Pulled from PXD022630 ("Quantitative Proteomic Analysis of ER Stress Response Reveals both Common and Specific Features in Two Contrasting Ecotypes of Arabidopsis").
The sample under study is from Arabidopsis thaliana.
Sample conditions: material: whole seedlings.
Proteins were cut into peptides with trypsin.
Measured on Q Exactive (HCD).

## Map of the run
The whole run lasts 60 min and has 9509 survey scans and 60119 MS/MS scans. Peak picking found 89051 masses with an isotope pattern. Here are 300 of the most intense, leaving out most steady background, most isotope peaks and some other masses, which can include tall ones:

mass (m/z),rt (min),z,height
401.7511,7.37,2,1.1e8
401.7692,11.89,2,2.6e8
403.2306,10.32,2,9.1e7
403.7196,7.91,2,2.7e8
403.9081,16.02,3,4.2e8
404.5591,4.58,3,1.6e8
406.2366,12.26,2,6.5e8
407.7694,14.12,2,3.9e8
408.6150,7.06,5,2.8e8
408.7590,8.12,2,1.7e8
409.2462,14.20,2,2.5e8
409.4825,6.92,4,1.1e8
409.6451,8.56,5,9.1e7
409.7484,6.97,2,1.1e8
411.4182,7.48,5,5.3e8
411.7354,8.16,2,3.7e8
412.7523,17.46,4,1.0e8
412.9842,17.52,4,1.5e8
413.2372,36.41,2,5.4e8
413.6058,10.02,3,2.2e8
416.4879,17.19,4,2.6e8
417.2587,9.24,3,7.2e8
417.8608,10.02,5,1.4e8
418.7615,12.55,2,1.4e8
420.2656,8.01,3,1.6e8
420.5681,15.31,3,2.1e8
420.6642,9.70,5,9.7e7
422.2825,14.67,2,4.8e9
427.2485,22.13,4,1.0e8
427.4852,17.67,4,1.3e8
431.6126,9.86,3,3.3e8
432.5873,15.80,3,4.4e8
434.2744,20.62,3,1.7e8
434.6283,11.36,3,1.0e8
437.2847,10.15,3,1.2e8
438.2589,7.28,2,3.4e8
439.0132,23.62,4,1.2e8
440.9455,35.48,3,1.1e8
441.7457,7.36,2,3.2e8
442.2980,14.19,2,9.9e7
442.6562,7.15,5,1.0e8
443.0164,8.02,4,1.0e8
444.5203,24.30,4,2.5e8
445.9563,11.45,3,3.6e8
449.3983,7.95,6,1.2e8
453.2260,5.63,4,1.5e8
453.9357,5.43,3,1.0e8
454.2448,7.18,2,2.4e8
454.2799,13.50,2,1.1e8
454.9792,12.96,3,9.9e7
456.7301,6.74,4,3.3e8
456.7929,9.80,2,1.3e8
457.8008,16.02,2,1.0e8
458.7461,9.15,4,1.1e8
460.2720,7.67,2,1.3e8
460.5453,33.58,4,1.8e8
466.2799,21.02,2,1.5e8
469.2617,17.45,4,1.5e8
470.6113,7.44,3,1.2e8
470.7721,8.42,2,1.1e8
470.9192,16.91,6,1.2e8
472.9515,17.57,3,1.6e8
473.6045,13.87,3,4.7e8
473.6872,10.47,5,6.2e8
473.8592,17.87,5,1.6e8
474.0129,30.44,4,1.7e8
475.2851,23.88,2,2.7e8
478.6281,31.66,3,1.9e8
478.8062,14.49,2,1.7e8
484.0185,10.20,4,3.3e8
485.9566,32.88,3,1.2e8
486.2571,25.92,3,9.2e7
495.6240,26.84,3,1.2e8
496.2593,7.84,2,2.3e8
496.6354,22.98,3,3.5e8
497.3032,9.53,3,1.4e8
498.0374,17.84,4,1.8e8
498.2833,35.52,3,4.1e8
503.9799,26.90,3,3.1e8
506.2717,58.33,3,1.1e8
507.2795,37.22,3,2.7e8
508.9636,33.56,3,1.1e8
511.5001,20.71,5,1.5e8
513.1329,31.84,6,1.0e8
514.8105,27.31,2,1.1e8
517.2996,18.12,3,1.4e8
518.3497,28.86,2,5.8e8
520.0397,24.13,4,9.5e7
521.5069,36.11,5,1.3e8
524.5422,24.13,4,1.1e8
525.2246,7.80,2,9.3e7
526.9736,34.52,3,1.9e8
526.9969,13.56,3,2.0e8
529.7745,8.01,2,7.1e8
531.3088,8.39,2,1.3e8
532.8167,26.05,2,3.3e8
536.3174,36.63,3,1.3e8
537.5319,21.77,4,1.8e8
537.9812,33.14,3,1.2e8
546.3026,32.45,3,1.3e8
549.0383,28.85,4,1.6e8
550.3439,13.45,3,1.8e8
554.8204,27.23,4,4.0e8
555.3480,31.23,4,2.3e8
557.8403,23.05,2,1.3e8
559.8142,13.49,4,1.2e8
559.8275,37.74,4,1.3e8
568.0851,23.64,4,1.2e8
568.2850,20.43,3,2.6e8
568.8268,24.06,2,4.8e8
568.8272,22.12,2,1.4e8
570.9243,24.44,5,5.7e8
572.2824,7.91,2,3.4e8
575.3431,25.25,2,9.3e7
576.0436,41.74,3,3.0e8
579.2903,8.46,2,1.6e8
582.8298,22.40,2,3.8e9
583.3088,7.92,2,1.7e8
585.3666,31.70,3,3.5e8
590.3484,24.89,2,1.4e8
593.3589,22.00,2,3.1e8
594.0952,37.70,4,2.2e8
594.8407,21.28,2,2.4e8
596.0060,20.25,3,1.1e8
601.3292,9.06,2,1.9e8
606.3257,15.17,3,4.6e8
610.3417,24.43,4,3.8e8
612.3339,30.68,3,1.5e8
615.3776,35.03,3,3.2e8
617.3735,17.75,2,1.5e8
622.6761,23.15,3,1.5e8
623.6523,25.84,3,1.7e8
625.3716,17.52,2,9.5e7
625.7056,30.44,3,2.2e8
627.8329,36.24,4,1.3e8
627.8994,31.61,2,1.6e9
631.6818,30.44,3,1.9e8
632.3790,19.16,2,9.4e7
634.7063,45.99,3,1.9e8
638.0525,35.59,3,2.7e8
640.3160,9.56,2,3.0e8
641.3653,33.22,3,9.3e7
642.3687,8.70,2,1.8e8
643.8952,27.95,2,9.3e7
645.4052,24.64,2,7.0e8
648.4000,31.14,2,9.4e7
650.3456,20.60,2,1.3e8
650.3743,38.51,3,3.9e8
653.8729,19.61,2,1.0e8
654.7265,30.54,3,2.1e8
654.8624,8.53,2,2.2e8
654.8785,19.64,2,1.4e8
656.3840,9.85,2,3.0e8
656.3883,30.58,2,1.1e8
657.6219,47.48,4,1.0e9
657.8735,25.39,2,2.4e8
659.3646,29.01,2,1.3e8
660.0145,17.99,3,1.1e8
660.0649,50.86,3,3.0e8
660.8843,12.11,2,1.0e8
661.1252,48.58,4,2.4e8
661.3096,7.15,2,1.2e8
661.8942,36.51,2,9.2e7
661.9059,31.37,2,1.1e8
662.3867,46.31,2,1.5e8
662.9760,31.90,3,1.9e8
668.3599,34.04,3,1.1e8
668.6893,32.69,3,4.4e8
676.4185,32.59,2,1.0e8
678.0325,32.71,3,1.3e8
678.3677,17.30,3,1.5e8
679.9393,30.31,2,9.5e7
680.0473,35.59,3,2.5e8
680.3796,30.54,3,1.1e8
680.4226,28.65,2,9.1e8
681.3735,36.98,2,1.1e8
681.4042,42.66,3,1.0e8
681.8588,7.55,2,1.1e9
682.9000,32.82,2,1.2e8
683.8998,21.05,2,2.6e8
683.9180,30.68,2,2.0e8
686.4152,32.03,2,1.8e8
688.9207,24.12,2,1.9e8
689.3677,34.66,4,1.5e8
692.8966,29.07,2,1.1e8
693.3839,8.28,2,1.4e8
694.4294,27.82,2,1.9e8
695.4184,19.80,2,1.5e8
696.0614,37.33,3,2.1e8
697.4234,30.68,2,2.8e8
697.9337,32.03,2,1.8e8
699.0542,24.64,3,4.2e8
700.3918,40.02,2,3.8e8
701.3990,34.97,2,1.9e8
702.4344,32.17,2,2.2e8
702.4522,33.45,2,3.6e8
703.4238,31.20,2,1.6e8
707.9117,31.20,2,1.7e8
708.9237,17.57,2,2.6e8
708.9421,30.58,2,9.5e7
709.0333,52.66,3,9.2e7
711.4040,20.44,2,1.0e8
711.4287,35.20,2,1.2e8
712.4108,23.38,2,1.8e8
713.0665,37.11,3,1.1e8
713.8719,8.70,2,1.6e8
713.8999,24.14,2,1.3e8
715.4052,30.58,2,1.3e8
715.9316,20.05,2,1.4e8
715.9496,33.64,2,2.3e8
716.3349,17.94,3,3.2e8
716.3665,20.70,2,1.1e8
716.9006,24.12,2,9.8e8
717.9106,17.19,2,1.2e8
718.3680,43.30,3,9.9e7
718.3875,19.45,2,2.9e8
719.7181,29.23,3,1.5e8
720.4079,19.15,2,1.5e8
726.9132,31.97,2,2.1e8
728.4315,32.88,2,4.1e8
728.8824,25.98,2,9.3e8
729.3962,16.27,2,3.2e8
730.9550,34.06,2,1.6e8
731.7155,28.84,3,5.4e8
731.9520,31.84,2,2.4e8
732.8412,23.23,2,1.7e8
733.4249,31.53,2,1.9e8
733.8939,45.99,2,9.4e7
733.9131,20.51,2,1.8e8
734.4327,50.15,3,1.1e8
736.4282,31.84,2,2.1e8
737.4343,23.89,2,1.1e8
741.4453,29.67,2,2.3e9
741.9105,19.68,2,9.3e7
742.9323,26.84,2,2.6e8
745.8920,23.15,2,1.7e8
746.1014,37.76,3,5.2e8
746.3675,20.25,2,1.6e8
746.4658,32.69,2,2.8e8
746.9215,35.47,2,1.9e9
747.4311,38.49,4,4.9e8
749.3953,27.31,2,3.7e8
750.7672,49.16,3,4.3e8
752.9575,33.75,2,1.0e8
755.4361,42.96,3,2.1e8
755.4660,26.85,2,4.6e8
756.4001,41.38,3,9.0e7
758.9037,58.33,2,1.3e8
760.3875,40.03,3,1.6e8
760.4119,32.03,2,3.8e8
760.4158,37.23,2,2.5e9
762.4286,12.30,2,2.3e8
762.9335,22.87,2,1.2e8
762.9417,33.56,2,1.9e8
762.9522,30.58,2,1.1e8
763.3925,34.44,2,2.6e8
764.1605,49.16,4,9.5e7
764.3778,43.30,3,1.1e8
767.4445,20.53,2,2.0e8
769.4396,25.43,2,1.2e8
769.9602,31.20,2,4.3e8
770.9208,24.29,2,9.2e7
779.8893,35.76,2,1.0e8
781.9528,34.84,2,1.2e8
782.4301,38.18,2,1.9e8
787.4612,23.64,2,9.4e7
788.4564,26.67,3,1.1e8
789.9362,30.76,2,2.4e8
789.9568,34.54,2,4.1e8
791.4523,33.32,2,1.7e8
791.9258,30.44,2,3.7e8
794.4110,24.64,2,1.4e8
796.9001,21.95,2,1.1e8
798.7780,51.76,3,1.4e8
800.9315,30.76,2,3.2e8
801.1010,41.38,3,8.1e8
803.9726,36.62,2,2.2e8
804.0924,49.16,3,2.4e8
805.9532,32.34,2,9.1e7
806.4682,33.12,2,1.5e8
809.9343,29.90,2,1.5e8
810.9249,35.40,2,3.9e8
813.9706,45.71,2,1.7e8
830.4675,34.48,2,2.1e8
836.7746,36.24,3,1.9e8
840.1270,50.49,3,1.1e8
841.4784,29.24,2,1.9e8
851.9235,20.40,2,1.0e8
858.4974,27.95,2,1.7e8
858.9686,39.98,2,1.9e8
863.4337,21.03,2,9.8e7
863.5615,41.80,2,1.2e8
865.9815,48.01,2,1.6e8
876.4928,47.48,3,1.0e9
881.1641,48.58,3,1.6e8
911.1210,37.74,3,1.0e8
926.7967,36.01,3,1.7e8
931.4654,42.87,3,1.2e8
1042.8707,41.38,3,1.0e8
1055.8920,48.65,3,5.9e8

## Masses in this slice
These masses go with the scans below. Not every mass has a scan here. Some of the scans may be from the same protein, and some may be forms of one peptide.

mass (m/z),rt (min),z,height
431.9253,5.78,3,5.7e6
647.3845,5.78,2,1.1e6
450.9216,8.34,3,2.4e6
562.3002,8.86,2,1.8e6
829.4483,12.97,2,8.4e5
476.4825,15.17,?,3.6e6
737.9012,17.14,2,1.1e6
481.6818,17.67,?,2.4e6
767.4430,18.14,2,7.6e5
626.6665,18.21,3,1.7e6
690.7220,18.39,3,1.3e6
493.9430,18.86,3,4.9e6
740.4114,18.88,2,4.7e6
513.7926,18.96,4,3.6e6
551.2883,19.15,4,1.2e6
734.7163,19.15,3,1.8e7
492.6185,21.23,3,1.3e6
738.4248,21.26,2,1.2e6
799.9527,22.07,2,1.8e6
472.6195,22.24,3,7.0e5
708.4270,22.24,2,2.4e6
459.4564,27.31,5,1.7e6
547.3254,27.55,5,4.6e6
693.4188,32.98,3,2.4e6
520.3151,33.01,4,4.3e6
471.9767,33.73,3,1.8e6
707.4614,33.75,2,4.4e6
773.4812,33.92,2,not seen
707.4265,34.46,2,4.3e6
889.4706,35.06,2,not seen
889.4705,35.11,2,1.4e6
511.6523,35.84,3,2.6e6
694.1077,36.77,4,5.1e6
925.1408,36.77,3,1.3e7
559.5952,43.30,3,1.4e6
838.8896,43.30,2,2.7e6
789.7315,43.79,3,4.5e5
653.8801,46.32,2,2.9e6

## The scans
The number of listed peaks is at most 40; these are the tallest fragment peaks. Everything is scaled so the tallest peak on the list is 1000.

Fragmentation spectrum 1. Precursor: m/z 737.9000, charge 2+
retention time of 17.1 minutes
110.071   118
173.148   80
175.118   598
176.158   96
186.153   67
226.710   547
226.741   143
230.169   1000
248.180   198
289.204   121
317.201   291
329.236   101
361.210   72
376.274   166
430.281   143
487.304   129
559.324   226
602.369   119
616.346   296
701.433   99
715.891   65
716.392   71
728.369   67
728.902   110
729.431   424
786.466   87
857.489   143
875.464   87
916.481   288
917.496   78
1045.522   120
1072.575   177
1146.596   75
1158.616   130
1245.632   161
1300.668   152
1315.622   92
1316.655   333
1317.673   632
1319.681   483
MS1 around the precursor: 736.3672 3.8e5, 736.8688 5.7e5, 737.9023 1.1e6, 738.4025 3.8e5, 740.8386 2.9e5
Proposed peptides:
- [TMT6plex]-SLEGLQTNVQ[Deamidated]R | 90%
- [TMT6plex]-SLEGLQTN[Deamidated]VQR | 5%
Too few site-determining ions to place the modification firmly.
Peak annotations, assuming the first: 230.169 cleaved tag, 175.118 y1, 729.431 b5, 616.346 b4, 317.201 b1, 916.481 y8, 559.324 b3, 1072.575 b8, 430.281 b2, 857.489 b6, 1158.616 y10, 289.204 a1, 1045.522 y9, 728.902 prec-H2O++, 701.433 a5, 917.496 y8 iso1, 728.369 y6-H2O

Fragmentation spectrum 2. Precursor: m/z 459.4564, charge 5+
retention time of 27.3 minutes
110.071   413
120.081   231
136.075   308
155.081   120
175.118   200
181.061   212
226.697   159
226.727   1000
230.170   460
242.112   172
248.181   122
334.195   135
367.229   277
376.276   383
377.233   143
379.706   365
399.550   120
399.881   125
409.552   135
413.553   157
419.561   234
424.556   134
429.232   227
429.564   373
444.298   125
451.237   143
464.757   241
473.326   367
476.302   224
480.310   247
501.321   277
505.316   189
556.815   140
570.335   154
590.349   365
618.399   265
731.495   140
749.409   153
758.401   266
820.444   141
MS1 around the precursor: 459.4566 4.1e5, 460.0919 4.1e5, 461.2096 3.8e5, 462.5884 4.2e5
Proposed peptides:
- [TMT6plex]-HIYDLGPGVDEHLIEK[TMT6plex] | 99%
Peak annotations: 230.170 cleaved tag, 110.071 imm. H, 376.276 y1, 379.706 b4++, 136.075 imm. Y, 367.229 b1, 758.401 b4, 618.399 y3, 480.310 b2, 464.757 b6++, 505.316 y2, 731.495 y4, 556.815 y7++

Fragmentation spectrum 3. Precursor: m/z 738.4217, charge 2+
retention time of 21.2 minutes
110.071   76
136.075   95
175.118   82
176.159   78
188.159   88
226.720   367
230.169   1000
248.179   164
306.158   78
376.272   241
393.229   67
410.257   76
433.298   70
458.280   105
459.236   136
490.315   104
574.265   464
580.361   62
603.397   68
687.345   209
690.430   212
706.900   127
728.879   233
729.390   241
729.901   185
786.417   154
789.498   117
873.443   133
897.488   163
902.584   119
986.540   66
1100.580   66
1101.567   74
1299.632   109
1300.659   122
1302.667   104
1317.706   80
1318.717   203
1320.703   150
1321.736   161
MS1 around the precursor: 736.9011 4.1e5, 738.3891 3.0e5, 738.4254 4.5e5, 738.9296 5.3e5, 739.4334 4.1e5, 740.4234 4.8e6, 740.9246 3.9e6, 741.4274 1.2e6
Proposed peptides:
- [TMT6plex]-NDDIVSLNK[TMT6plex] | 99%
Peak annotations: 230.169 cleaved tag, 574.265 b3, 376.272 y1, 690.430 y4, 687.345 b4, 729.901 prec-NH3++, 786.417 b5, 459.236 b2, 873.443 b6, 902.584 y6, 789.498 y5, 490.315 y2, 1101.567 b8 iso1, 603.397 y3, 986.540 b7, 1100.580 b8

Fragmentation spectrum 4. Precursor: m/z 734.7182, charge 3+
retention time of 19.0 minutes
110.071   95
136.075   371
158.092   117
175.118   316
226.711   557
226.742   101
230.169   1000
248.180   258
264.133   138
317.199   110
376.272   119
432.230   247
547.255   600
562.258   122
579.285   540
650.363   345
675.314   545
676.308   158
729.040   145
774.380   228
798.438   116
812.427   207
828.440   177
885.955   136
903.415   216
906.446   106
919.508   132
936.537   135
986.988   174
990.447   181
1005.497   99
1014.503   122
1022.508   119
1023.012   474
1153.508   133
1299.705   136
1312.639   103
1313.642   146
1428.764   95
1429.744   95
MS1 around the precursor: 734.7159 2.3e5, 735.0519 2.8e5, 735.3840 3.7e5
Proposed peptides:
- [TMT6plex]-SDDQVESYIK[TMT6plex]PSYGR | 99%
Peak annotations: 230.169 cleaved tag, 547.255 b3, 675.314 b4, 579.285 y5, 136.075 imm. Y, 650.363 y9++, 175.118 y1, 432.230 b2, 774.380 b5, 903.415 b6, 812.427 b10++, 990.447 b7, 828.440 y12++, 676.308 b4 iso1, 729.040 prec-NH3+++, 885.955 y13++, 1299.705 y9, 936.537 y6, 1153.508 b8, 919.508 y6-NH3, 562.258 y5-NH3, 1014.503 b14++, 158.092 y1-NH3, 317.199 b1, 1005.497 b14-H2O++, 1429.744 y10 iso1, 1428.764 y10

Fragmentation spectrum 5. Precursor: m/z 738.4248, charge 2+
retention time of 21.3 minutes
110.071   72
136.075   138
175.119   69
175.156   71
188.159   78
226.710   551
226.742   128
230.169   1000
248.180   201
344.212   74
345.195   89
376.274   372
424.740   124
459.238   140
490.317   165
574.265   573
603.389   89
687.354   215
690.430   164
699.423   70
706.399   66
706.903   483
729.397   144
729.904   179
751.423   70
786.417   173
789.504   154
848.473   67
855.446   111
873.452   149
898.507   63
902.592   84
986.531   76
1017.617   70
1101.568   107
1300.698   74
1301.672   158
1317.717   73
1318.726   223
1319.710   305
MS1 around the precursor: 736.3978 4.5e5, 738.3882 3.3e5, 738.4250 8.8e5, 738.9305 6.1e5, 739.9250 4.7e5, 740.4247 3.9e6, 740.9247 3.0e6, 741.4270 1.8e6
The same precursor as scan 3 and at about the same time. Recurring here: scan 3's b5, b6, b7, y1, y2, y4, y5 and y6.
Proposed peptides:
- [TMT6plex]-NDDIVSLNK[TMT6plex] | 99%
Peak annotations: 230.169 cleaved tag, 574.265 b3, 376.274 y1, 687.354 b4, 729.904 prec-NH3++, 786.417 b5, 490.317 y2, 690.430 y4, 789.504 y5, 873.452 b6, 459.238 b2, 855.446 b6-H2O, 902.592 y6, 986.531 b7, 344.212 b1, 1017.617 y7

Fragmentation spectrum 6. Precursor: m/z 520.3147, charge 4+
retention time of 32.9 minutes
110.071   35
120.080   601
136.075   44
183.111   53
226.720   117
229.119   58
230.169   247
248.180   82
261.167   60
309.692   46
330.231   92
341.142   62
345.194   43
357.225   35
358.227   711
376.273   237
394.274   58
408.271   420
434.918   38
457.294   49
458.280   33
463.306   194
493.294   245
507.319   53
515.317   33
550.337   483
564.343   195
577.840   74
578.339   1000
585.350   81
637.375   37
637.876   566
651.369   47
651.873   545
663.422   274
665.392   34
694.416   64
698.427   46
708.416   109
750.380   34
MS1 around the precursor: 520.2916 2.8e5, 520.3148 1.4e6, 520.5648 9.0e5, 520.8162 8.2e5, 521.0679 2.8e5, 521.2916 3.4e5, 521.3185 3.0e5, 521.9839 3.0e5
Proposed peptides:
- [TMT6plex]-DLK[TMT6plex]PENFLLSSK[TMT6plex] | 99%
Peak annotations: 578.339 b6++, 120.080 imm. F, 651.873 b7++, 550.337 y3, 408.271 b3++, 663.422 y4, 230.169 cleaved tag, 376.273 y1, 463.306 y2, 708.416 b8++, 341.142 int PEN, 345.194 b1, 458.280 b2

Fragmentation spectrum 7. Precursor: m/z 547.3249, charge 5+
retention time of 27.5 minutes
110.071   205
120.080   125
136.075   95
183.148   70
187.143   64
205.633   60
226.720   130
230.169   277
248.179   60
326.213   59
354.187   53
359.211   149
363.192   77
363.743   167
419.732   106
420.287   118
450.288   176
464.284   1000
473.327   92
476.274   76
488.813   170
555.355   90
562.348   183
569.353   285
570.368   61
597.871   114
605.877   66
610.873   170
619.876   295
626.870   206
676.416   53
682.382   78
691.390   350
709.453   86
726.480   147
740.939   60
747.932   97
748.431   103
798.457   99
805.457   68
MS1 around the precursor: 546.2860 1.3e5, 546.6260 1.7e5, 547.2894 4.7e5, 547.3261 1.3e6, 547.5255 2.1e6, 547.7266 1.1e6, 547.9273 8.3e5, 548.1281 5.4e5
Proposed peptides:
- [TMT6plex]-EPNK[TMT6plex]PLTIEEFHIPRPK[TMT6plex] | 99%
Peak annotations: 464.284 b4++, 691.390 y9++, 619.876 b7++, 569.353 b6++, 230.169 cleaved tag, 626.870 y8++, 110.071 imm. H, 562.348 y7++, 610.873 b7-H2O++, 488.813 y6++, 363.743 y4++, 359.211 b1, 726.480 y4, 120.080 imm. F, 420.287 y5++, 748.431 y10++ iso1, 798.457 y11++, 747.932 y10++, 473.327 y2, 709.453 y4-NH3, 682.382 y9-H2O++, 805.457 b10++, 740.939 b9++, 326.213 y6+++, 676.416 b8++

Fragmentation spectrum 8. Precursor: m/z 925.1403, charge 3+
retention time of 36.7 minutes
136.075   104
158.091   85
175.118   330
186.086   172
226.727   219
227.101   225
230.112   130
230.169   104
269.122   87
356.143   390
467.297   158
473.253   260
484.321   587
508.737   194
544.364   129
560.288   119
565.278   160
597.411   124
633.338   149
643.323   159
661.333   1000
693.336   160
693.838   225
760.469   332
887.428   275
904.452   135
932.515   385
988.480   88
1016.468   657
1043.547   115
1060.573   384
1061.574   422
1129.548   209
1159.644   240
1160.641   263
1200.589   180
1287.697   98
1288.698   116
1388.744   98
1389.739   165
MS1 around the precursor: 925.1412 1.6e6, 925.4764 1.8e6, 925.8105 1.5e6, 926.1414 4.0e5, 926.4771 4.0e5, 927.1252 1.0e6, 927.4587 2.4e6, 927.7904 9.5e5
Proposed peptides:
- [TMT6plex]-AGDSTPEELANATQVQGDYLPIVR | 99%
Peak annotations: 661.333 b5, 1016.468 b8, 484.321 y4, 1061.574 y9 iso1, 356.143 int PEE, 932.515 y8, 1060.573 y9, 760.469 y6, 175.118 y1, 887.428 b7, 1160.641 y10 iso1, 473.253 b3, 1159.644 y10, 227.101 int PE, 1129.548 b9, 1200.589 b10, 186.086 int AN, 1389.739 y12 iso1, 643.323 b5-H2O, 467.297 y4-NH3, 633.338 a5, 230.112 int TQ, 597.411 y5, 560.288 b4, 1288.698 y11 iso1, 1043.547 y9-NH3, 136.075 imm. Y, 230.169 cleaved tag, 1388.744 y12, 1287.697 y11, 988.480 a8, 158.091 y1-NH3

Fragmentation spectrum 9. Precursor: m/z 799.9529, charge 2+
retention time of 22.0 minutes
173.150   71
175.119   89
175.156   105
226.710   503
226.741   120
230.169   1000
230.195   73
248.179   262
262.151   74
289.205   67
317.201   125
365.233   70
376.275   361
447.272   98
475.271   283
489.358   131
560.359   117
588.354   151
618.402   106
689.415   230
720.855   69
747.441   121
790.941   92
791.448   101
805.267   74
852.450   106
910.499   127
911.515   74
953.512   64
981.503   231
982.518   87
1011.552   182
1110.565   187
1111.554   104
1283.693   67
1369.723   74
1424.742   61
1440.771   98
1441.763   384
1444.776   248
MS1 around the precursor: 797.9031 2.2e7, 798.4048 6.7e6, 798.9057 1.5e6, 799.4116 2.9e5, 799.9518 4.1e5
Proposed peptides:
- [TMT6plex]-SGTITYEELK[TMT6plex] | 99%
Peak annotations: 230.169 cleaved tag, 376.275 y1, 475.271 b3, 981.503 b7, 1110.565 b8, 1011.552 y6, 588.354 b4, 489.358 y2, 910.499 y5, 317.201 b1, 747.441 y4, 560.359 a4, 852.450 b6, 618.402 y3, 1111.554 b8 iso1, 791.448 prec-NH3++, 447.272 a3, 790.941 prec-H2O++, 982.518 b7 iso1, 911.515 y5 iso1, 289.205 a1, 953.512 a7

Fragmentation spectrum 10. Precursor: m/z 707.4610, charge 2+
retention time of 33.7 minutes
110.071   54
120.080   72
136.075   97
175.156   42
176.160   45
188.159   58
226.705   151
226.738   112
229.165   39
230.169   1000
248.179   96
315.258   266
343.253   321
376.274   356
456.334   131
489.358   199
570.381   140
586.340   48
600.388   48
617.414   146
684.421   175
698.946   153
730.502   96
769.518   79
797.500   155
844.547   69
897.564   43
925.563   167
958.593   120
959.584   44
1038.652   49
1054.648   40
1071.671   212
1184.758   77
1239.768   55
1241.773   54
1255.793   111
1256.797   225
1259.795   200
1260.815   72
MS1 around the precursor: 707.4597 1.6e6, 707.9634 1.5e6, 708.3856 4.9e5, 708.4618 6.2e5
Proposed peptides:
- [TMT6plex]-ILNNLQLK[TMT6plex] | 99%
Peak annotations: 230.169 cleaved tag, 376.274 y1, 343.253 b1, 315.258 a1, 1071.671 y7, 489.358 y2, 684.421 b4, 925.563 b6, 797.500 b5, 698.946 prec-NH3++, 617.414 y3, 570.381 b3, 456.334 b2, 958.593 y6, 730.502 y4, 769.518 a5, 844.547 y5, 1038.652 b7, 600.388 y3-NH3, 959.584 y6 iso1, 897.564 a6, 1054.648 y7-NH3

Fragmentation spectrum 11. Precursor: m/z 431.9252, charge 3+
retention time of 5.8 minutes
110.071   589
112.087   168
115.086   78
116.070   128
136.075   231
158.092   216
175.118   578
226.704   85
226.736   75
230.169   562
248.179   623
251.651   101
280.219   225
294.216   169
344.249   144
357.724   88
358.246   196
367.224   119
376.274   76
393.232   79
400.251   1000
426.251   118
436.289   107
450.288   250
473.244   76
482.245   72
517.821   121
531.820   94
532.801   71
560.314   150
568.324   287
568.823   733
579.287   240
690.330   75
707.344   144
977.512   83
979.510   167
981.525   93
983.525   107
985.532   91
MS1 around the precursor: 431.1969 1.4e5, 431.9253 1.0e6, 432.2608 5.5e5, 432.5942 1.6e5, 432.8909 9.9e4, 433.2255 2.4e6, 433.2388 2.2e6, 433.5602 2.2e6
Proposed peptides:
- [TMT6plex]-K[TMT6plex]QPSYGR | 99%
Peak annotations: 175.118 y1, 230.169 cleaved tag, 450.288 b4++, 579.287 y5, 136.075 imm. Y, 158.092 y1-NH3, 358.246 b2++, 294.216 b1++, 112.087 imm. R-NH3, 707.344 y6, 426.251 prec-NH3+++, 531.820 b5++

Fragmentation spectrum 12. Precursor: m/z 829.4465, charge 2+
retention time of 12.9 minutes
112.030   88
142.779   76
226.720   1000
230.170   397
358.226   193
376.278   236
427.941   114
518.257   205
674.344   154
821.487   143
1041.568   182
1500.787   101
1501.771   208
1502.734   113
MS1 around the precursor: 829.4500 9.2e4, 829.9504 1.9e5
Proposed peptides:
- [TMT6plex]-QC[Carbamidomethyl]VGYGTTSVK[TMT6plex] | 99%
Peak annotations: 230.170 cleaved tag, 518.257 b2, 358.226 b1, 1041.568 y8, 674.344 b4, 821.487 y6

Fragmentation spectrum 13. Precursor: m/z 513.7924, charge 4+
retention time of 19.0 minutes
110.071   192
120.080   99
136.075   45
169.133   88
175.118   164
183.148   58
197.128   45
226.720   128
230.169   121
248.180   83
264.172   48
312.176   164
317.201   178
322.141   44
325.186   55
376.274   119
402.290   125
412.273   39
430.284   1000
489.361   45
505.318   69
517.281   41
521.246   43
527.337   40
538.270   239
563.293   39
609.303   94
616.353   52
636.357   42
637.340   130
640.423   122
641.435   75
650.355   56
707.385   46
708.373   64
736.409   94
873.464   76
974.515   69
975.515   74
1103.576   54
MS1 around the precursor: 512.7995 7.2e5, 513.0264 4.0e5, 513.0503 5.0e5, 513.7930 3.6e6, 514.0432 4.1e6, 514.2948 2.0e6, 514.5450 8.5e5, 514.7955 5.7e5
Proposed peptides:
- [TMT6plex]-SIPINPVQTHVVPEHR | 99%
Peak annotations: 430.284 b2, 538.270 y4, 110.071 imm. H, 317.201 b1, 175.118 y1, 312.176 y2, 637.340 y5, 402.290 a2, 640.423 b4, 230.169 cleaved tag, 736.409 y6, 169.133 int PV-CO, 873.464 y7, 641.435 b4 iso1, 975.515 y8 iso1, 974.515 y8, 325.186 int PIN, 197.128 int PV, 521.246 y4-NH3, 527.337 b3, 563.293 int PVQTH, 412.273 b2-H2O

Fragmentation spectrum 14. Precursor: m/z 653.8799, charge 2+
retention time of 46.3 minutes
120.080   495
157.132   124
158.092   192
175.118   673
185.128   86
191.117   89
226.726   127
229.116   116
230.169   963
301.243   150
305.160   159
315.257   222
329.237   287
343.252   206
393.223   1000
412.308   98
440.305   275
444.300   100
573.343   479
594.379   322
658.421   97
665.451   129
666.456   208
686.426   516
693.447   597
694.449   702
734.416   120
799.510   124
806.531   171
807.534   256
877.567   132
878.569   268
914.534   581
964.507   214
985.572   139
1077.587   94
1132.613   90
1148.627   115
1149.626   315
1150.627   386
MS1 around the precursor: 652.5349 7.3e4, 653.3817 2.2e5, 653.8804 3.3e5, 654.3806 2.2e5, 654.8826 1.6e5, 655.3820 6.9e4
Proposed peptides:
- [TMT6plex]-LTELIDAFR | 99%
Peak annotations: 393.223 y3, 230.169 cleaved tag, 175.118 y1, 914.534 b6, 686.426 b4, 120.080 imm. F, 573.343 b3, 315.257 a1, 964.507 y8, 343.252 b1, 158.092 y1-NH3, 305.160 y2-NH3, 985.572 b7, 799.510 b5, 734.416 y6, 229.116 int ID, 444.300 b2

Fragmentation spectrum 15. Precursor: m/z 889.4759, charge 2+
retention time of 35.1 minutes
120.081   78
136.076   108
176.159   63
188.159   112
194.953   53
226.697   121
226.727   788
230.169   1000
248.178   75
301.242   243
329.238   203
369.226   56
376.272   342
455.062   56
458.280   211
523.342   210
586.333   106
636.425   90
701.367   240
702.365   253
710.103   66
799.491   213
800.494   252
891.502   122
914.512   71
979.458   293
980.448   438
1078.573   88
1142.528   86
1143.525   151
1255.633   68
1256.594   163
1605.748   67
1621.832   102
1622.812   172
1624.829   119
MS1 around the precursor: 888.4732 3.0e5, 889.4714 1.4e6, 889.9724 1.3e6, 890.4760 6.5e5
Proposed peptides:
- [TMT6plex]-VEQDYDYLFK[TMT6plex] | 90%
Peak annotations: 230.169 cleaved tag, 376.272 y1, 979.458 b6, 301.242 a1, 701.367 b4, 799.491 y4, 458.280 b2, 523.342 y2, 329.238 b1, 136.076 imm. Y, 586.333 b3, 636.425 y3, 1142.528 b7, 120.081 imm. F, 914.512 y5

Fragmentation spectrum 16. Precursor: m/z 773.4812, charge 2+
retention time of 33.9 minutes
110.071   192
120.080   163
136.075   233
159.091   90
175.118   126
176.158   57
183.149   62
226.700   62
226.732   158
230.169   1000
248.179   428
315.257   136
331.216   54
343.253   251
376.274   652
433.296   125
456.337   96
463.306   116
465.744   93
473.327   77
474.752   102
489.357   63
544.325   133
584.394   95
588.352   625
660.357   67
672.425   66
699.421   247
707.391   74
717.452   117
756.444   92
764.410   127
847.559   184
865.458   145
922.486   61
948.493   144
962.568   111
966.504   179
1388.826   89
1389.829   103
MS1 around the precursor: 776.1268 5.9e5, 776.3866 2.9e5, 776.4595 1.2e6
Proposed peptides:
- [TMT6plex]-LLQN[Deamidated]GLTISK[TMT6plex] | 99%
Peak annotations: 230.169 cleaved tag, 376.274 y1, 343.253 b1, 699.421 b4, 315.257 a1, 463.306 y2, 962.568 y7, 456.337 b2, 584.394 b3, 756.444 b5

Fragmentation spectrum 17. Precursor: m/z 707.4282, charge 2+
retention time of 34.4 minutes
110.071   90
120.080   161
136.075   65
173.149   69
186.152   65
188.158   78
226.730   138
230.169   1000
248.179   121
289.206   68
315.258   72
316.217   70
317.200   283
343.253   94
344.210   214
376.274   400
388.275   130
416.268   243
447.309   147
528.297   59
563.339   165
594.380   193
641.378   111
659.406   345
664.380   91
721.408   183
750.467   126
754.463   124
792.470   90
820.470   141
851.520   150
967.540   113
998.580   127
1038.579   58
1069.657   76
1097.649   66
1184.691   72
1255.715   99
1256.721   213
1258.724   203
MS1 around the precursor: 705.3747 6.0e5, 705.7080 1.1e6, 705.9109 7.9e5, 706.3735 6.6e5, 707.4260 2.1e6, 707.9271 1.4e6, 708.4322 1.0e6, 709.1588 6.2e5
Proposed peptides:
- [TMT6plex]-SVFTGVFAK[TMT6plex] | 99%
Peak annotations: 230.169 cleaved tag, 376.274 y1, 317.200 b1, 416.268 b2, 594.380 y3, 721.408 b5, 563.339 b3, 120.080 imm. F, 851.520 y6, 447.309 y2, 820.470 b6, 388.275 a2, 998.580 y7, 750.467 y5, 967.540 b7, 664.380 b4, 792.470 a6, 289.206 a1, 1097.649 y8, 1038.579 b8

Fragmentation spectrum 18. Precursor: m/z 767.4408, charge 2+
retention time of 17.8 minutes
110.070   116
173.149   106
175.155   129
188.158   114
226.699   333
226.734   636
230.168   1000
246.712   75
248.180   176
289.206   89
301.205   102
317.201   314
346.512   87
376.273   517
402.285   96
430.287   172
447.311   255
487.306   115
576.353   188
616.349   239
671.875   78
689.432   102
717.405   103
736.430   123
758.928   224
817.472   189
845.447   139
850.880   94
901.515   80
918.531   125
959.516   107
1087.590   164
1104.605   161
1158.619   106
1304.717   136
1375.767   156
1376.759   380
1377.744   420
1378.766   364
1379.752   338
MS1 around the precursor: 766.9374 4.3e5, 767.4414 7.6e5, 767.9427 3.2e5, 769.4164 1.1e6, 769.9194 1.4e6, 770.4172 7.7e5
Proposed peptides:
- [TMT6plex]-SIGETQLEAK[TMT6plex] | 90%
Peak annotations: 230.168 cleaved tag, 376.273 y1, 317.201 b1, 447.311 y2, 616.349 b4, 758.928 prec-NH3++, 576.353 y3, 430.287 b2, 1087.590 b8, 1104.605 y8, 845.447 b6, 918.531 y6, 487.306 b3, 1158.619 b9, 717.405 b5, 689.432 y4, 402.285 a2, 289.206 a1, 901.515 y6-NH3

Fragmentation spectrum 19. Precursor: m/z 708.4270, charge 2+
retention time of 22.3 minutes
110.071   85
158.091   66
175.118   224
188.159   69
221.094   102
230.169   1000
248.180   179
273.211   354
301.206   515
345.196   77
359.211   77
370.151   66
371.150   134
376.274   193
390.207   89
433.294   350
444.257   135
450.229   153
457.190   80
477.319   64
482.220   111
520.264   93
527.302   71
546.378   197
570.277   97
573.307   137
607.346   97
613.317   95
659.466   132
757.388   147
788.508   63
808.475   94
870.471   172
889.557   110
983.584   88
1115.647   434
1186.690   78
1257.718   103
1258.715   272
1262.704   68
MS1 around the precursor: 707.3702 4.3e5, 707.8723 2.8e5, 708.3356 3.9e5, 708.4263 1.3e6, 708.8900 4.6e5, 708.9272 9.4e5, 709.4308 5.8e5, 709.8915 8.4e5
Proposed peptides:
- [TMT6plex]-APETELIGK[TMT6plex] | 99%
Peak annotations: 230.169 cleaved tag, 301.206 b1, 1115.647 y8, 273.211 a1, 433.294 y2, 546.378 y3, 376.274 y1, 870.471 b6, 757.388 b5, 659.466 y4, 889.557 y6, 570.277 int PETEL, 457.190 int PETE, 527.302 b3, 788.508 y5

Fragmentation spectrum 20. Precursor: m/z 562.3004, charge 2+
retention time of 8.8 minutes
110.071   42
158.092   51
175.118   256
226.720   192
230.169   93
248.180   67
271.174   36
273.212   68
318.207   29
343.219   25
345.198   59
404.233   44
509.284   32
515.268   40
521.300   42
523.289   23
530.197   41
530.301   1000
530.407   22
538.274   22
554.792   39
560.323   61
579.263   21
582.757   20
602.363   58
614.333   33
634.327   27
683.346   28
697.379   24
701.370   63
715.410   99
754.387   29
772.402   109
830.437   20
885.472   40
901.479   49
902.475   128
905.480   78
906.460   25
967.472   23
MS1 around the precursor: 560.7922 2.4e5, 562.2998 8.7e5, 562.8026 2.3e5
Proposed peptides: no reliable match

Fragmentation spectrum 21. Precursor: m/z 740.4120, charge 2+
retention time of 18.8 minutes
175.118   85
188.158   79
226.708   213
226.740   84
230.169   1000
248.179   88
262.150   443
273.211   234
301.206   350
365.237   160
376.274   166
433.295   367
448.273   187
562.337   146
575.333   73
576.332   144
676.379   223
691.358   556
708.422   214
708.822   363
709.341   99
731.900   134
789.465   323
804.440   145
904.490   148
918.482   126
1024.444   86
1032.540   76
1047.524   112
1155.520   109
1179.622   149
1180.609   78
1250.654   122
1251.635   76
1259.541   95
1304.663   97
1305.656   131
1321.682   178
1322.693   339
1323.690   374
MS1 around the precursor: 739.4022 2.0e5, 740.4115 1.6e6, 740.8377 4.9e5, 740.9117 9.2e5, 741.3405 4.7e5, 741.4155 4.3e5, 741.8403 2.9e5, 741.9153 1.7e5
Proposed peptides:
- [TMT6plex]-AFQDLNEGK[TMT6plex] | 99%
Peak annotations: 230.169 cleaved tag, 691.358 b4, 433.295 y2, 301.206 b1, 789.465 y5, 273.211 a1, 676.379 y4, 448.273 b2, 376.274 y1, 1179.622 y8, 904.490 y6, 562.337 y3, 804.440 b5, 576.332 b3, 731.900 prec-NH3++, 918.482 b6, 1047.524 b7, 1180.609 y8 iso1, 1032.540 y7

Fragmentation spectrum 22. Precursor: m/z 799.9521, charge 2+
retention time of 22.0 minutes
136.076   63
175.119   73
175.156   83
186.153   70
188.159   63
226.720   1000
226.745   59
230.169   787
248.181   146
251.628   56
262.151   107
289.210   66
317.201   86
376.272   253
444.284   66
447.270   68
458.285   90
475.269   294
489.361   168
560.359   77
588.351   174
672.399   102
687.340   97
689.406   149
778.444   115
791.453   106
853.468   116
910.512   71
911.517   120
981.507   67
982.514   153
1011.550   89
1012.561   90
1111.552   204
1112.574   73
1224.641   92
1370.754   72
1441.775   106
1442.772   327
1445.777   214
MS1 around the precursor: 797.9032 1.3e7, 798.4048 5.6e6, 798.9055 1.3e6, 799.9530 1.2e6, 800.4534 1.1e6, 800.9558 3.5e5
Same precursor as scan 9 and at about the same time. The peaks in common include scan 9's b1, b3, b4, b7, y1, y2, y5 and y6.
Proposed peptides:
- [TMT6plex]-SGTITYEELK[TMT6plex] | 99%
Peak annotations: 230.169 cleaved tag, 475.269 b3, 376.272 y1, 588.351 b4, 489.361 y2, 689.406 b5, 791.453 prec-NH3++, 1012.561 y6 iso1, 1011.550 y6, 317.201 b1, 560.359 a4, 910.512 y5, 447.270 a3, 981.507 b7, 289.210 a1, 136.076 imm. Y

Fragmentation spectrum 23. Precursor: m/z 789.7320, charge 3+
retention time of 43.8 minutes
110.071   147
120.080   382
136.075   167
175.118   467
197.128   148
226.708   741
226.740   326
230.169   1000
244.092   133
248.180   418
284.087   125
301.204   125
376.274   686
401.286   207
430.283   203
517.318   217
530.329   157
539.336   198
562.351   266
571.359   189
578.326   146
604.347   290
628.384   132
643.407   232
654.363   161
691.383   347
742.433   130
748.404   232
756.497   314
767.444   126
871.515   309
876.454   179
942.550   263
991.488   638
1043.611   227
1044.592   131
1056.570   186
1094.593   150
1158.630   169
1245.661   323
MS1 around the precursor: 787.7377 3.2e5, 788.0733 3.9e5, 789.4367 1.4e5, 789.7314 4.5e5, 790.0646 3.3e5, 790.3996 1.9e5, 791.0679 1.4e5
Proposed peptides:
- [TMT6plex]-SLSSSGQDMSDTADLLEIIR | 99%
Peak annotations: 230.169 cleaved tag, 991.488 b8, 175.118 y1, 691.383 b5, 1245.661 y11, 756.497 y6, 871.515 y7, 604.347 b4, 942.550 y8, 643.407 y5, 748.404 b6, 1043.611 y9, 517.318 b3, 401.286 y3, 430.283 b2, 876.454 b7, 1158.630 y10, 530.329 y4, 244.092 int QD

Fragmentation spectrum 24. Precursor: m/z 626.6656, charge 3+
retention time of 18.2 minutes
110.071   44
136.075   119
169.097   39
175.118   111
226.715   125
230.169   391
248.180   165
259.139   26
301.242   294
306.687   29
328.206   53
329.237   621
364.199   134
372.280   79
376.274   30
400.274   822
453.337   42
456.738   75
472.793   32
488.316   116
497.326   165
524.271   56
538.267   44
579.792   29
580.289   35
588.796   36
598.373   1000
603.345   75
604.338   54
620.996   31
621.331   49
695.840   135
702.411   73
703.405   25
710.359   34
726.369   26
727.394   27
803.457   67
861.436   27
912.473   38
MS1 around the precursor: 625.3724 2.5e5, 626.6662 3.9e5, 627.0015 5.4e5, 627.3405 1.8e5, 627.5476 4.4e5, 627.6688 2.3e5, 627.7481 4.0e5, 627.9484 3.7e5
Proposed peptides:
- [TMT6plex]-RPEDANYTVDVLTR | 99%
Peak annotations: 230.169 cleaved tag, 695.840 b10++, 364.199 b4++, 136.075 imm. Y, 488.316 y4, 175.118 y1, 603.345 y5, 456.738 b6++, 702.411 y6, 803.457 y7, 604.338 y5 iso1, 621.331 prec-NH3+++ iso1, 538.267 b7++, 912.473 b6, 588.796 b8++, 580.289 b8-H2O++ iso1, 710.359 b4-NH3, 620.996 prec-NH3+++, 306.687 b3++, 579.792 b8-H2O++, 727.394 b4, 259.139 y2-NH3, 703.405 y6 iso1

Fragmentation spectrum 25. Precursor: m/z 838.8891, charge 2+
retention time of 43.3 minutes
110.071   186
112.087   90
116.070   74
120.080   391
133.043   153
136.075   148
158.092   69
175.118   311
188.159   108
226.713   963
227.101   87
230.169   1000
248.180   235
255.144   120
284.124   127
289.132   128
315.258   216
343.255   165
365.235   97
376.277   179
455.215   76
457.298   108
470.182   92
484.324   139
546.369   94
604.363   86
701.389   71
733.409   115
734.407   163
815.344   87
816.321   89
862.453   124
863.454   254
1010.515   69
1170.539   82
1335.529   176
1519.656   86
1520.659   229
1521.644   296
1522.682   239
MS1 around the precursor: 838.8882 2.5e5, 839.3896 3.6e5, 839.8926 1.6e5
Proposed peptides:
- [TMT6plex]-INFEEFC[Carbamidomethyl]AMMR | 95%
Peak annotations: 230.169 cleaved tag, 120.080 imm. F, 175.118 y1, 315.258 a1, 343.255 b1, 133.043 imm. C(cam), 289.132 y2-NH3, 862.453 b5, 733.409 b4, 457.298 b2, 112.087 imm. R-NH3, 815.344 y6, 604.363 b3, 158.092 y1-NH3

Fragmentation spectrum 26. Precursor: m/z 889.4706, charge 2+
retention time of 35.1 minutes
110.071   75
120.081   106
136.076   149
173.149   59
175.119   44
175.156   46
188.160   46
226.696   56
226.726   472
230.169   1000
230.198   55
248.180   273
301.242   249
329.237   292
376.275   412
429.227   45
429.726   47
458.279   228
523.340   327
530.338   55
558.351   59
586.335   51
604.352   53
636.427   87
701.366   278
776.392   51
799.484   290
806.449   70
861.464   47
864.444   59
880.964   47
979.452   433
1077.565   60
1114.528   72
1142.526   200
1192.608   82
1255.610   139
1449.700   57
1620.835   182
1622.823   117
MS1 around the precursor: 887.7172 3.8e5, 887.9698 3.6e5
The same precursor as scan 15 and at about the same time. The peaks in common include that scan's b3, b4, b6, b7, y1, y2, y3 and y4.
Proposed peptides:
- [TMT6plex]-VEQDYDYLFK[TMT6plex] | 99%
Peak annotations: 230.169 cleaved tag, 979.452 b6, 376.275 y1, 523.340 y2, 329.237 b1, 799.484 y4, 701.366 b4, 301.242 a1, 458.279 b2, 1142.526 b7, 136.076 imm. Y, 1255.610 b8, 120.081 imm. F, 636.427 y3, 1192.608 y7, 1114.528 a7, 1077.565 y6, 864.444 b5, 558.351 a3, 1449.700 y9, 586.335 b3, 880.964 prec-NH3++

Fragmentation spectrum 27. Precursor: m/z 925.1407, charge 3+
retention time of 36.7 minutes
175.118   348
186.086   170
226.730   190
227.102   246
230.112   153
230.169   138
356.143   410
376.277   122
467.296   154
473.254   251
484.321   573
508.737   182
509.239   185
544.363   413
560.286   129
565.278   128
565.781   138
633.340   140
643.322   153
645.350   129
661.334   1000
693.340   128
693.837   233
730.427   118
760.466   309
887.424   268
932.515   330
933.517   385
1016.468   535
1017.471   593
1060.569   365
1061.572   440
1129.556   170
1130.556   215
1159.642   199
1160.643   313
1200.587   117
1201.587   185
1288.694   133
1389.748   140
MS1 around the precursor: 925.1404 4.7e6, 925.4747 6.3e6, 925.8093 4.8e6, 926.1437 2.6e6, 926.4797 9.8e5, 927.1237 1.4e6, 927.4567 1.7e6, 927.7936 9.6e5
Same precursor as scan 8 and at about the same time. Recurring here: scan 8's b9, b10, y1, y4, y6, y8, y9 and y10.
Proposed peptides:
- [TMT6plex]-AGDSTPEELANATQVQGDYLPIVR | 99%
Peak annotations: 661.334 b5, 1017.471 b8 iso1, 484.321 y4, 1016.468 b8, 1061.572 y9 iso1, 356.143 int PEE, 933.517 y8 iso1, 1060.569 y9, 175.118 y1, 932.515 y8, 760.466 y6, 887.424 b7, 473.254 b3, 227.102 int PE, 1130.556 b9 iso1, 1159.642 y10, 186.086 int AN, 1129.556 b9, 467.296 y4-NH3, 230.112 int TQ, 643.322 b5-H2O, 633.340 a5, 230.169 cleaved tag, 560.286 b4, 1200.587 b10

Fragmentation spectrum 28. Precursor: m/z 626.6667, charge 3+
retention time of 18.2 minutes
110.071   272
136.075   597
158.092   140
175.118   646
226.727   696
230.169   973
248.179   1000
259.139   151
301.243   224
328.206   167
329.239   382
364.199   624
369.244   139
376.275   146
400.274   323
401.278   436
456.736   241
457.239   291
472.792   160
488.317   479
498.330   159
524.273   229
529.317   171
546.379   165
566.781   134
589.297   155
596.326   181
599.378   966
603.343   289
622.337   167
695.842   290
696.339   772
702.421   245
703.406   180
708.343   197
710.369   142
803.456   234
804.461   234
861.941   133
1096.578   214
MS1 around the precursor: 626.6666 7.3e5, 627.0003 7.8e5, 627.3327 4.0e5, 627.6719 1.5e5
Same precursor as scan 24 and at about the same time. The peaks in common include that scan's b4++, b6++, b10++, y1, y4, y5 and y7.
Proposed peptides:
- [TMT6plex]-RPEDANYTVDVLTR | 99%
Peak annotations: 230.169 cleaved tag, 175.118 y1, 364.199 b4++, 136.075 imm. Y, 488.317 y4, 695.842 b10++, 603.343 y5, 456.736 b6++, 804.461 y7 iso1, 803.456 y7, 259.139 y2-NH3, 710.369 b4-NH3, 158.092 y1-NH3

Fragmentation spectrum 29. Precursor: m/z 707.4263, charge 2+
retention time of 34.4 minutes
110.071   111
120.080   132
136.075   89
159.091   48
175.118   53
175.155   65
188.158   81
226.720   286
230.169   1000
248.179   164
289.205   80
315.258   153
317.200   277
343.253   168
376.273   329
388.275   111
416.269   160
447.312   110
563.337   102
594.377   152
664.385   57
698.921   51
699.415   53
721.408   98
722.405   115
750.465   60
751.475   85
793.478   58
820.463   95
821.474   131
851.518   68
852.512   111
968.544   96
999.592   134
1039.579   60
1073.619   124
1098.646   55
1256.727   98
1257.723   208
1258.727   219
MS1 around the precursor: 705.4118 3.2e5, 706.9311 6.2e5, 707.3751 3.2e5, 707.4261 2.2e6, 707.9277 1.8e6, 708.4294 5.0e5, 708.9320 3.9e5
The same precursor as scan 17 and at about the same time. Recurring here: scan 17's b4, b5, b6, y1, y2, y3, y5 and y6.
Proposed peptides:
- [TMT6plex]-SVFTGVFAK[TMT6plex] | 99%
Peak annotations: 230.169 cleaved tag, 376.273 y1, 317.200 b1, 416.269 b2, 594.377 y3, 120.080 imm. F, 388.275 a2, 447.312 y2, 563.337 b3, 721.408 b5, 820.463 b6, 289.205 a1, 851.518 y6, 750.465 y5, 664.385 b4, 699.415 prec-NH3++ iso1, 698.921 prec-NH3++

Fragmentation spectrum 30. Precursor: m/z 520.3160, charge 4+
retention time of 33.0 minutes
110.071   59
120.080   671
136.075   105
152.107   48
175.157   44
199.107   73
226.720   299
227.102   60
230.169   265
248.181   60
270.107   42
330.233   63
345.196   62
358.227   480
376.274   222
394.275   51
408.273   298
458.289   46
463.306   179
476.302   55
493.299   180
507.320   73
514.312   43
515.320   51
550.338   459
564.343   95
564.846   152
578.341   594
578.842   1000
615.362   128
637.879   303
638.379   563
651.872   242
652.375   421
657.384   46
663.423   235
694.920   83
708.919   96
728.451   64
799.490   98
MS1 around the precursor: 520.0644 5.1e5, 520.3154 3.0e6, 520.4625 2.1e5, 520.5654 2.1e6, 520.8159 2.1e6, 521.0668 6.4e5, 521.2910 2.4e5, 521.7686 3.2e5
The same precursor as scan 6 and at about the same time. The peaks in common include that scan's b1, b3++, b6++, b7++, y1, y2, y3 and y4.
Proposed peptides:
- [TMT6plex]-DLK[TMT6plex]PENFLLSSK[TMT6plex] | 99%
Peak annotations: 120.080 imm. F, 578.341 b6++, 550.338 y3, 408.273 b3++, 230.169 cleaved tag, 651.872 b7++, 663.423 y4, 376.274 y1, 463.306 y2, 345.196 b1

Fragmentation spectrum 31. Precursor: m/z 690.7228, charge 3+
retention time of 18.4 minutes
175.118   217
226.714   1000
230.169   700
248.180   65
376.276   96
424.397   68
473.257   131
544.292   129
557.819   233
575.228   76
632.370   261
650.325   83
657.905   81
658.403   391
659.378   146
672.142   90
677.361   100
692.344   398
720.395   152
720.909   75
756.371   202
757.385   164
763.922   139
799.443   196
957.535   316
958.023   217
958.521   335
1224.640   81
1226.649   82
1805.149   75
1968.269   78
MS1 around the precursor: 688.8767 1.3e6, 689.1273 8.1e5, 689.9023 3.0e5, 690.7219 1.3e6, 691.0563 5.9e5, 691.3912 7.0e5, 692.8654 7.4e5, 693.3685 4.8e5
Proposed peptides:
- [TMT6plex]-GGEAPDK[TMT6plex]PIDSAVLSR | 90%
Peak annotations: 230.169 cleaved tag, 957.535 y9, 632.370 y6, 175.118 y1, 756.371 b6, 757.385 b6 iso1, 473.257 b3, 544.292 b4, 657.905 y10++

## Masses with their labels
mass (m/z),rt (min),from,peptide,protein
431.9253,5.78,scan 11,[TMT6plex]-K[TMT6plex]QPSYGR,At5g39570
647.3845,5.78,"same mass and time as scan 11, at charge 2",[TMT6plex]-K[TMT6plex]QPSYGR,At5g39570
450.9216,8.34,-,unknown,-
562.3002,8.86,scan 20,unknown,-
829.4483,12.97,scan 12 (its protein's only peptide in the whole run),[TMT6plex]-QC[Carbamidomethyl]VGYGTTSVK[TMT6plex],Threonylcarbamoyl-AMP synthase (A0A1I9LM38) (rests on one peptide)
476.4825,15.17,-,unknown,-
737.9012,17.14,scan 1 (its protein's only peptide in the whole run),[TMT6plex]-SLEGLQTNVQ[Deamidated]R (site uncertain),RPL13B (rests on one peptide)
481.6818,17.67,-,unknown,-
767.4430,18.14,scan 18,[TMT6plex]-SIGETQLEAK[TMT6plex],MTR4
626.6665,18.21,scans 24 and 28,[TMT6plex]-RPEDANYTVDVLTR,MTR4
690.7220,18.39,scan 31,[TMT6plex]-GGEAPDK[TMT6plex]PIDSAVLSR,CPK21 (or a close relative)
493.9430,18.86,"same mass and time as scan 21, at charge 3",[TMT6plex]-AFQDLNEGK[TMT6plex],HER2
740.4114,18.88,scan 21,[TMT6plex]-AFQDLNEGK[TMT6plex],HER2
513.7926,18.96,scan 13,[TMT6plex]-SIPINPVQTHVVPEHR,CPK21
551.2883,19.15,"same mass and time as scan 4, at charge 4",[TMT6plex]-SDDQVESYIK[TMT6plex]PSYGR,At5g39570
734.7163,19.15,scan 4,[TMT6plex]-SDDQVESYIK[TMT6plex]PSYGR,At5g39570
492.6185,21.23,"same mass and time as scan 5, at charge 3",[TMT6plex]-NDDIVSLNK[TMT6plex],Neurochondrin family protein (A0A654FUU3)
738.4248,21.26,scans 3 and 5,[TMT6plex]-NDDIVSLNK[TMT6plex],Neurochondrin family protein (A0A654FUU3)
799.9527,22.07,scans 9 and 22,[TMT6plex]-SGTITYEELK[TMT6plex],CPK21 (or a close relative)
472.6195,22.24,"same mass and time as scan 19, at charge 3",[TMT6plex]-APETELIGK[TMT6plex],At4g36390
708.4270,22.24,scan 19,[TMT6plex]-APETELIGK[TMT6plex],At4g36390
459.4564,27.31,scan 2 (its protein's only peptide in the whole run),[TMT6plex]-HIYDLGPGVDEHLIEK[TMT6plex],At5g34940 (rests on one peptide)
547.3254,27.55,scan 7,[TMT6plex]-EPNK[TMT6plex]PLTIEEFHIPRPK[TMT6plex],HER2
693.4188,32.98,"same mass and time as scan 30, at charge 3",[TMT6plex]-DLK[TMT6plex]PENFLLSSK[TMT6plex],CPK21 (or a close relative)
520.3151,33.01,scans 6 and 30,[TMT6plex]-DLK[TMT6plex]PENFLLSSK[TMT6plex],CPK21 (or a close relative)
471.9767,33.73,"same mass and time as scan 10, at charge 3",[TMT6plex]-ILNNLQLK[TMT6plex],RPL7A
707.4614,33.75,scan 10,[TMT6plex]-ILNNLQLK[TMT6plex],RPL7A
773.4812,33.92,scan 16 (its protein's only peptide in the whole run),[TMT6plex]-LLQN[Deamidated]GLTISK[TMT6plex],CCT2 (rests on one peptide)
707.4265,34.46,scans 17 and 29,[TMT6plex]-SVFTGVFAK[TMT6plex],RPL7A
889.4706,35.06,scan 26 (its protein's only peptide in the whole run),[TMT6plex]-VEQDYDYLFK[TMT6plex],RABA2D (rests on one peptide)
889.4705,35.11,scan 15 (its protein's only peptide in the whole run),[TMT6plex]-VEQDYDYLFK[TMT6plex],RABA2D (rests on one peptide)
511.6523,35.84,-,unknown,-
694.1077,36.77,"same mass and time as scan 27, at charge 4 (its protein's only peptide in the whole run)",[TMT6plex]-AGDSTPEELANATQVQGDYLPIVR,RPL13B (rests on one peptide)
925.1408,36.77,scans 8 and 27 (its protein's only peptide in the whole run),[TMT6plex]-AGDSTPEELANATQVQGDYLPIVR,RPL13B (rests on one peptide)
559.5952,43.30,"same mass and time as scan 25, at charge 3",[TMT6plex]-INFEEFC[Carbamidomethyl]AMMR,CPK21
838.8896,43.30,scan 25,[TMT6plex]-INFEEFC[Carbamidomethyl]AMMR,CPK21
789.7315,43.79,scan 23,[TMT6plex]-SLSSSGQDMSDTADLLEIIR,Neurochondrin family protein (A0A654FUU3)
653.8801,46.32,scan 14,[TMT6plex]-LTELIDAFR,At4g36390

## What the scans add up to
- Scans 1, 8 and 27: 2 peptides of Large ribosomal subunit protein eL13z (RPL13B, P41127). These scans cover residues 104-114 and 134-157 of its 206 residues.
- Scans 3, 5 and 23: 2 peptides of Neurochondrin family protein (At4g32050, A0A654FUU3). These scans cover residues 41-49 and 579-598 of its 618 residues.
- Scans 4 and 11: 2 peptides of Uncharacterized protein At5g39570 (At5g39570, Q9FKA5). These scans cover residues 276-290 and 317-323 of its 381 residues.
- Scans 6, 9, 13, 22, 25, 30 and 31: 5 peptides of Calcium-dependent protein kinase 21 (CPK21, Q9ZSA2). These scans cover residues 19-34, 204-215, 340-355, 397-406 and 507-517 of its 531 residues. 3 of the peptides could also come from a close relative.
- Scans 7 and 21: 2 peptides of GroES-like zinc-binding alcohol dehydrogenase family protein (HER2, F4KAS6). These scans cover residues 63-79 and 409-417 of its 427 residues.
- Scans 10, 17 and 29: 2 peptides of Large ribosomal subunit protein uL30z (RPL7A, Q9SAI5). These scans cover residues 106-122 of its 247 residues.
- Scans 14 and 19: 2 peptides of CDK5RAP1-like protein (At4g36390, Q8H0V1). These scans cover residues 522-530 and 556-564 of its 640 residues.
- Scans 18, 24 and 28: 2 peptides of DExH-box ATP-dependent RNA helicase DExH9 (MTR4, Q9XIF2). These scans cover residues 636-649 and 959-968 of its 988 residues.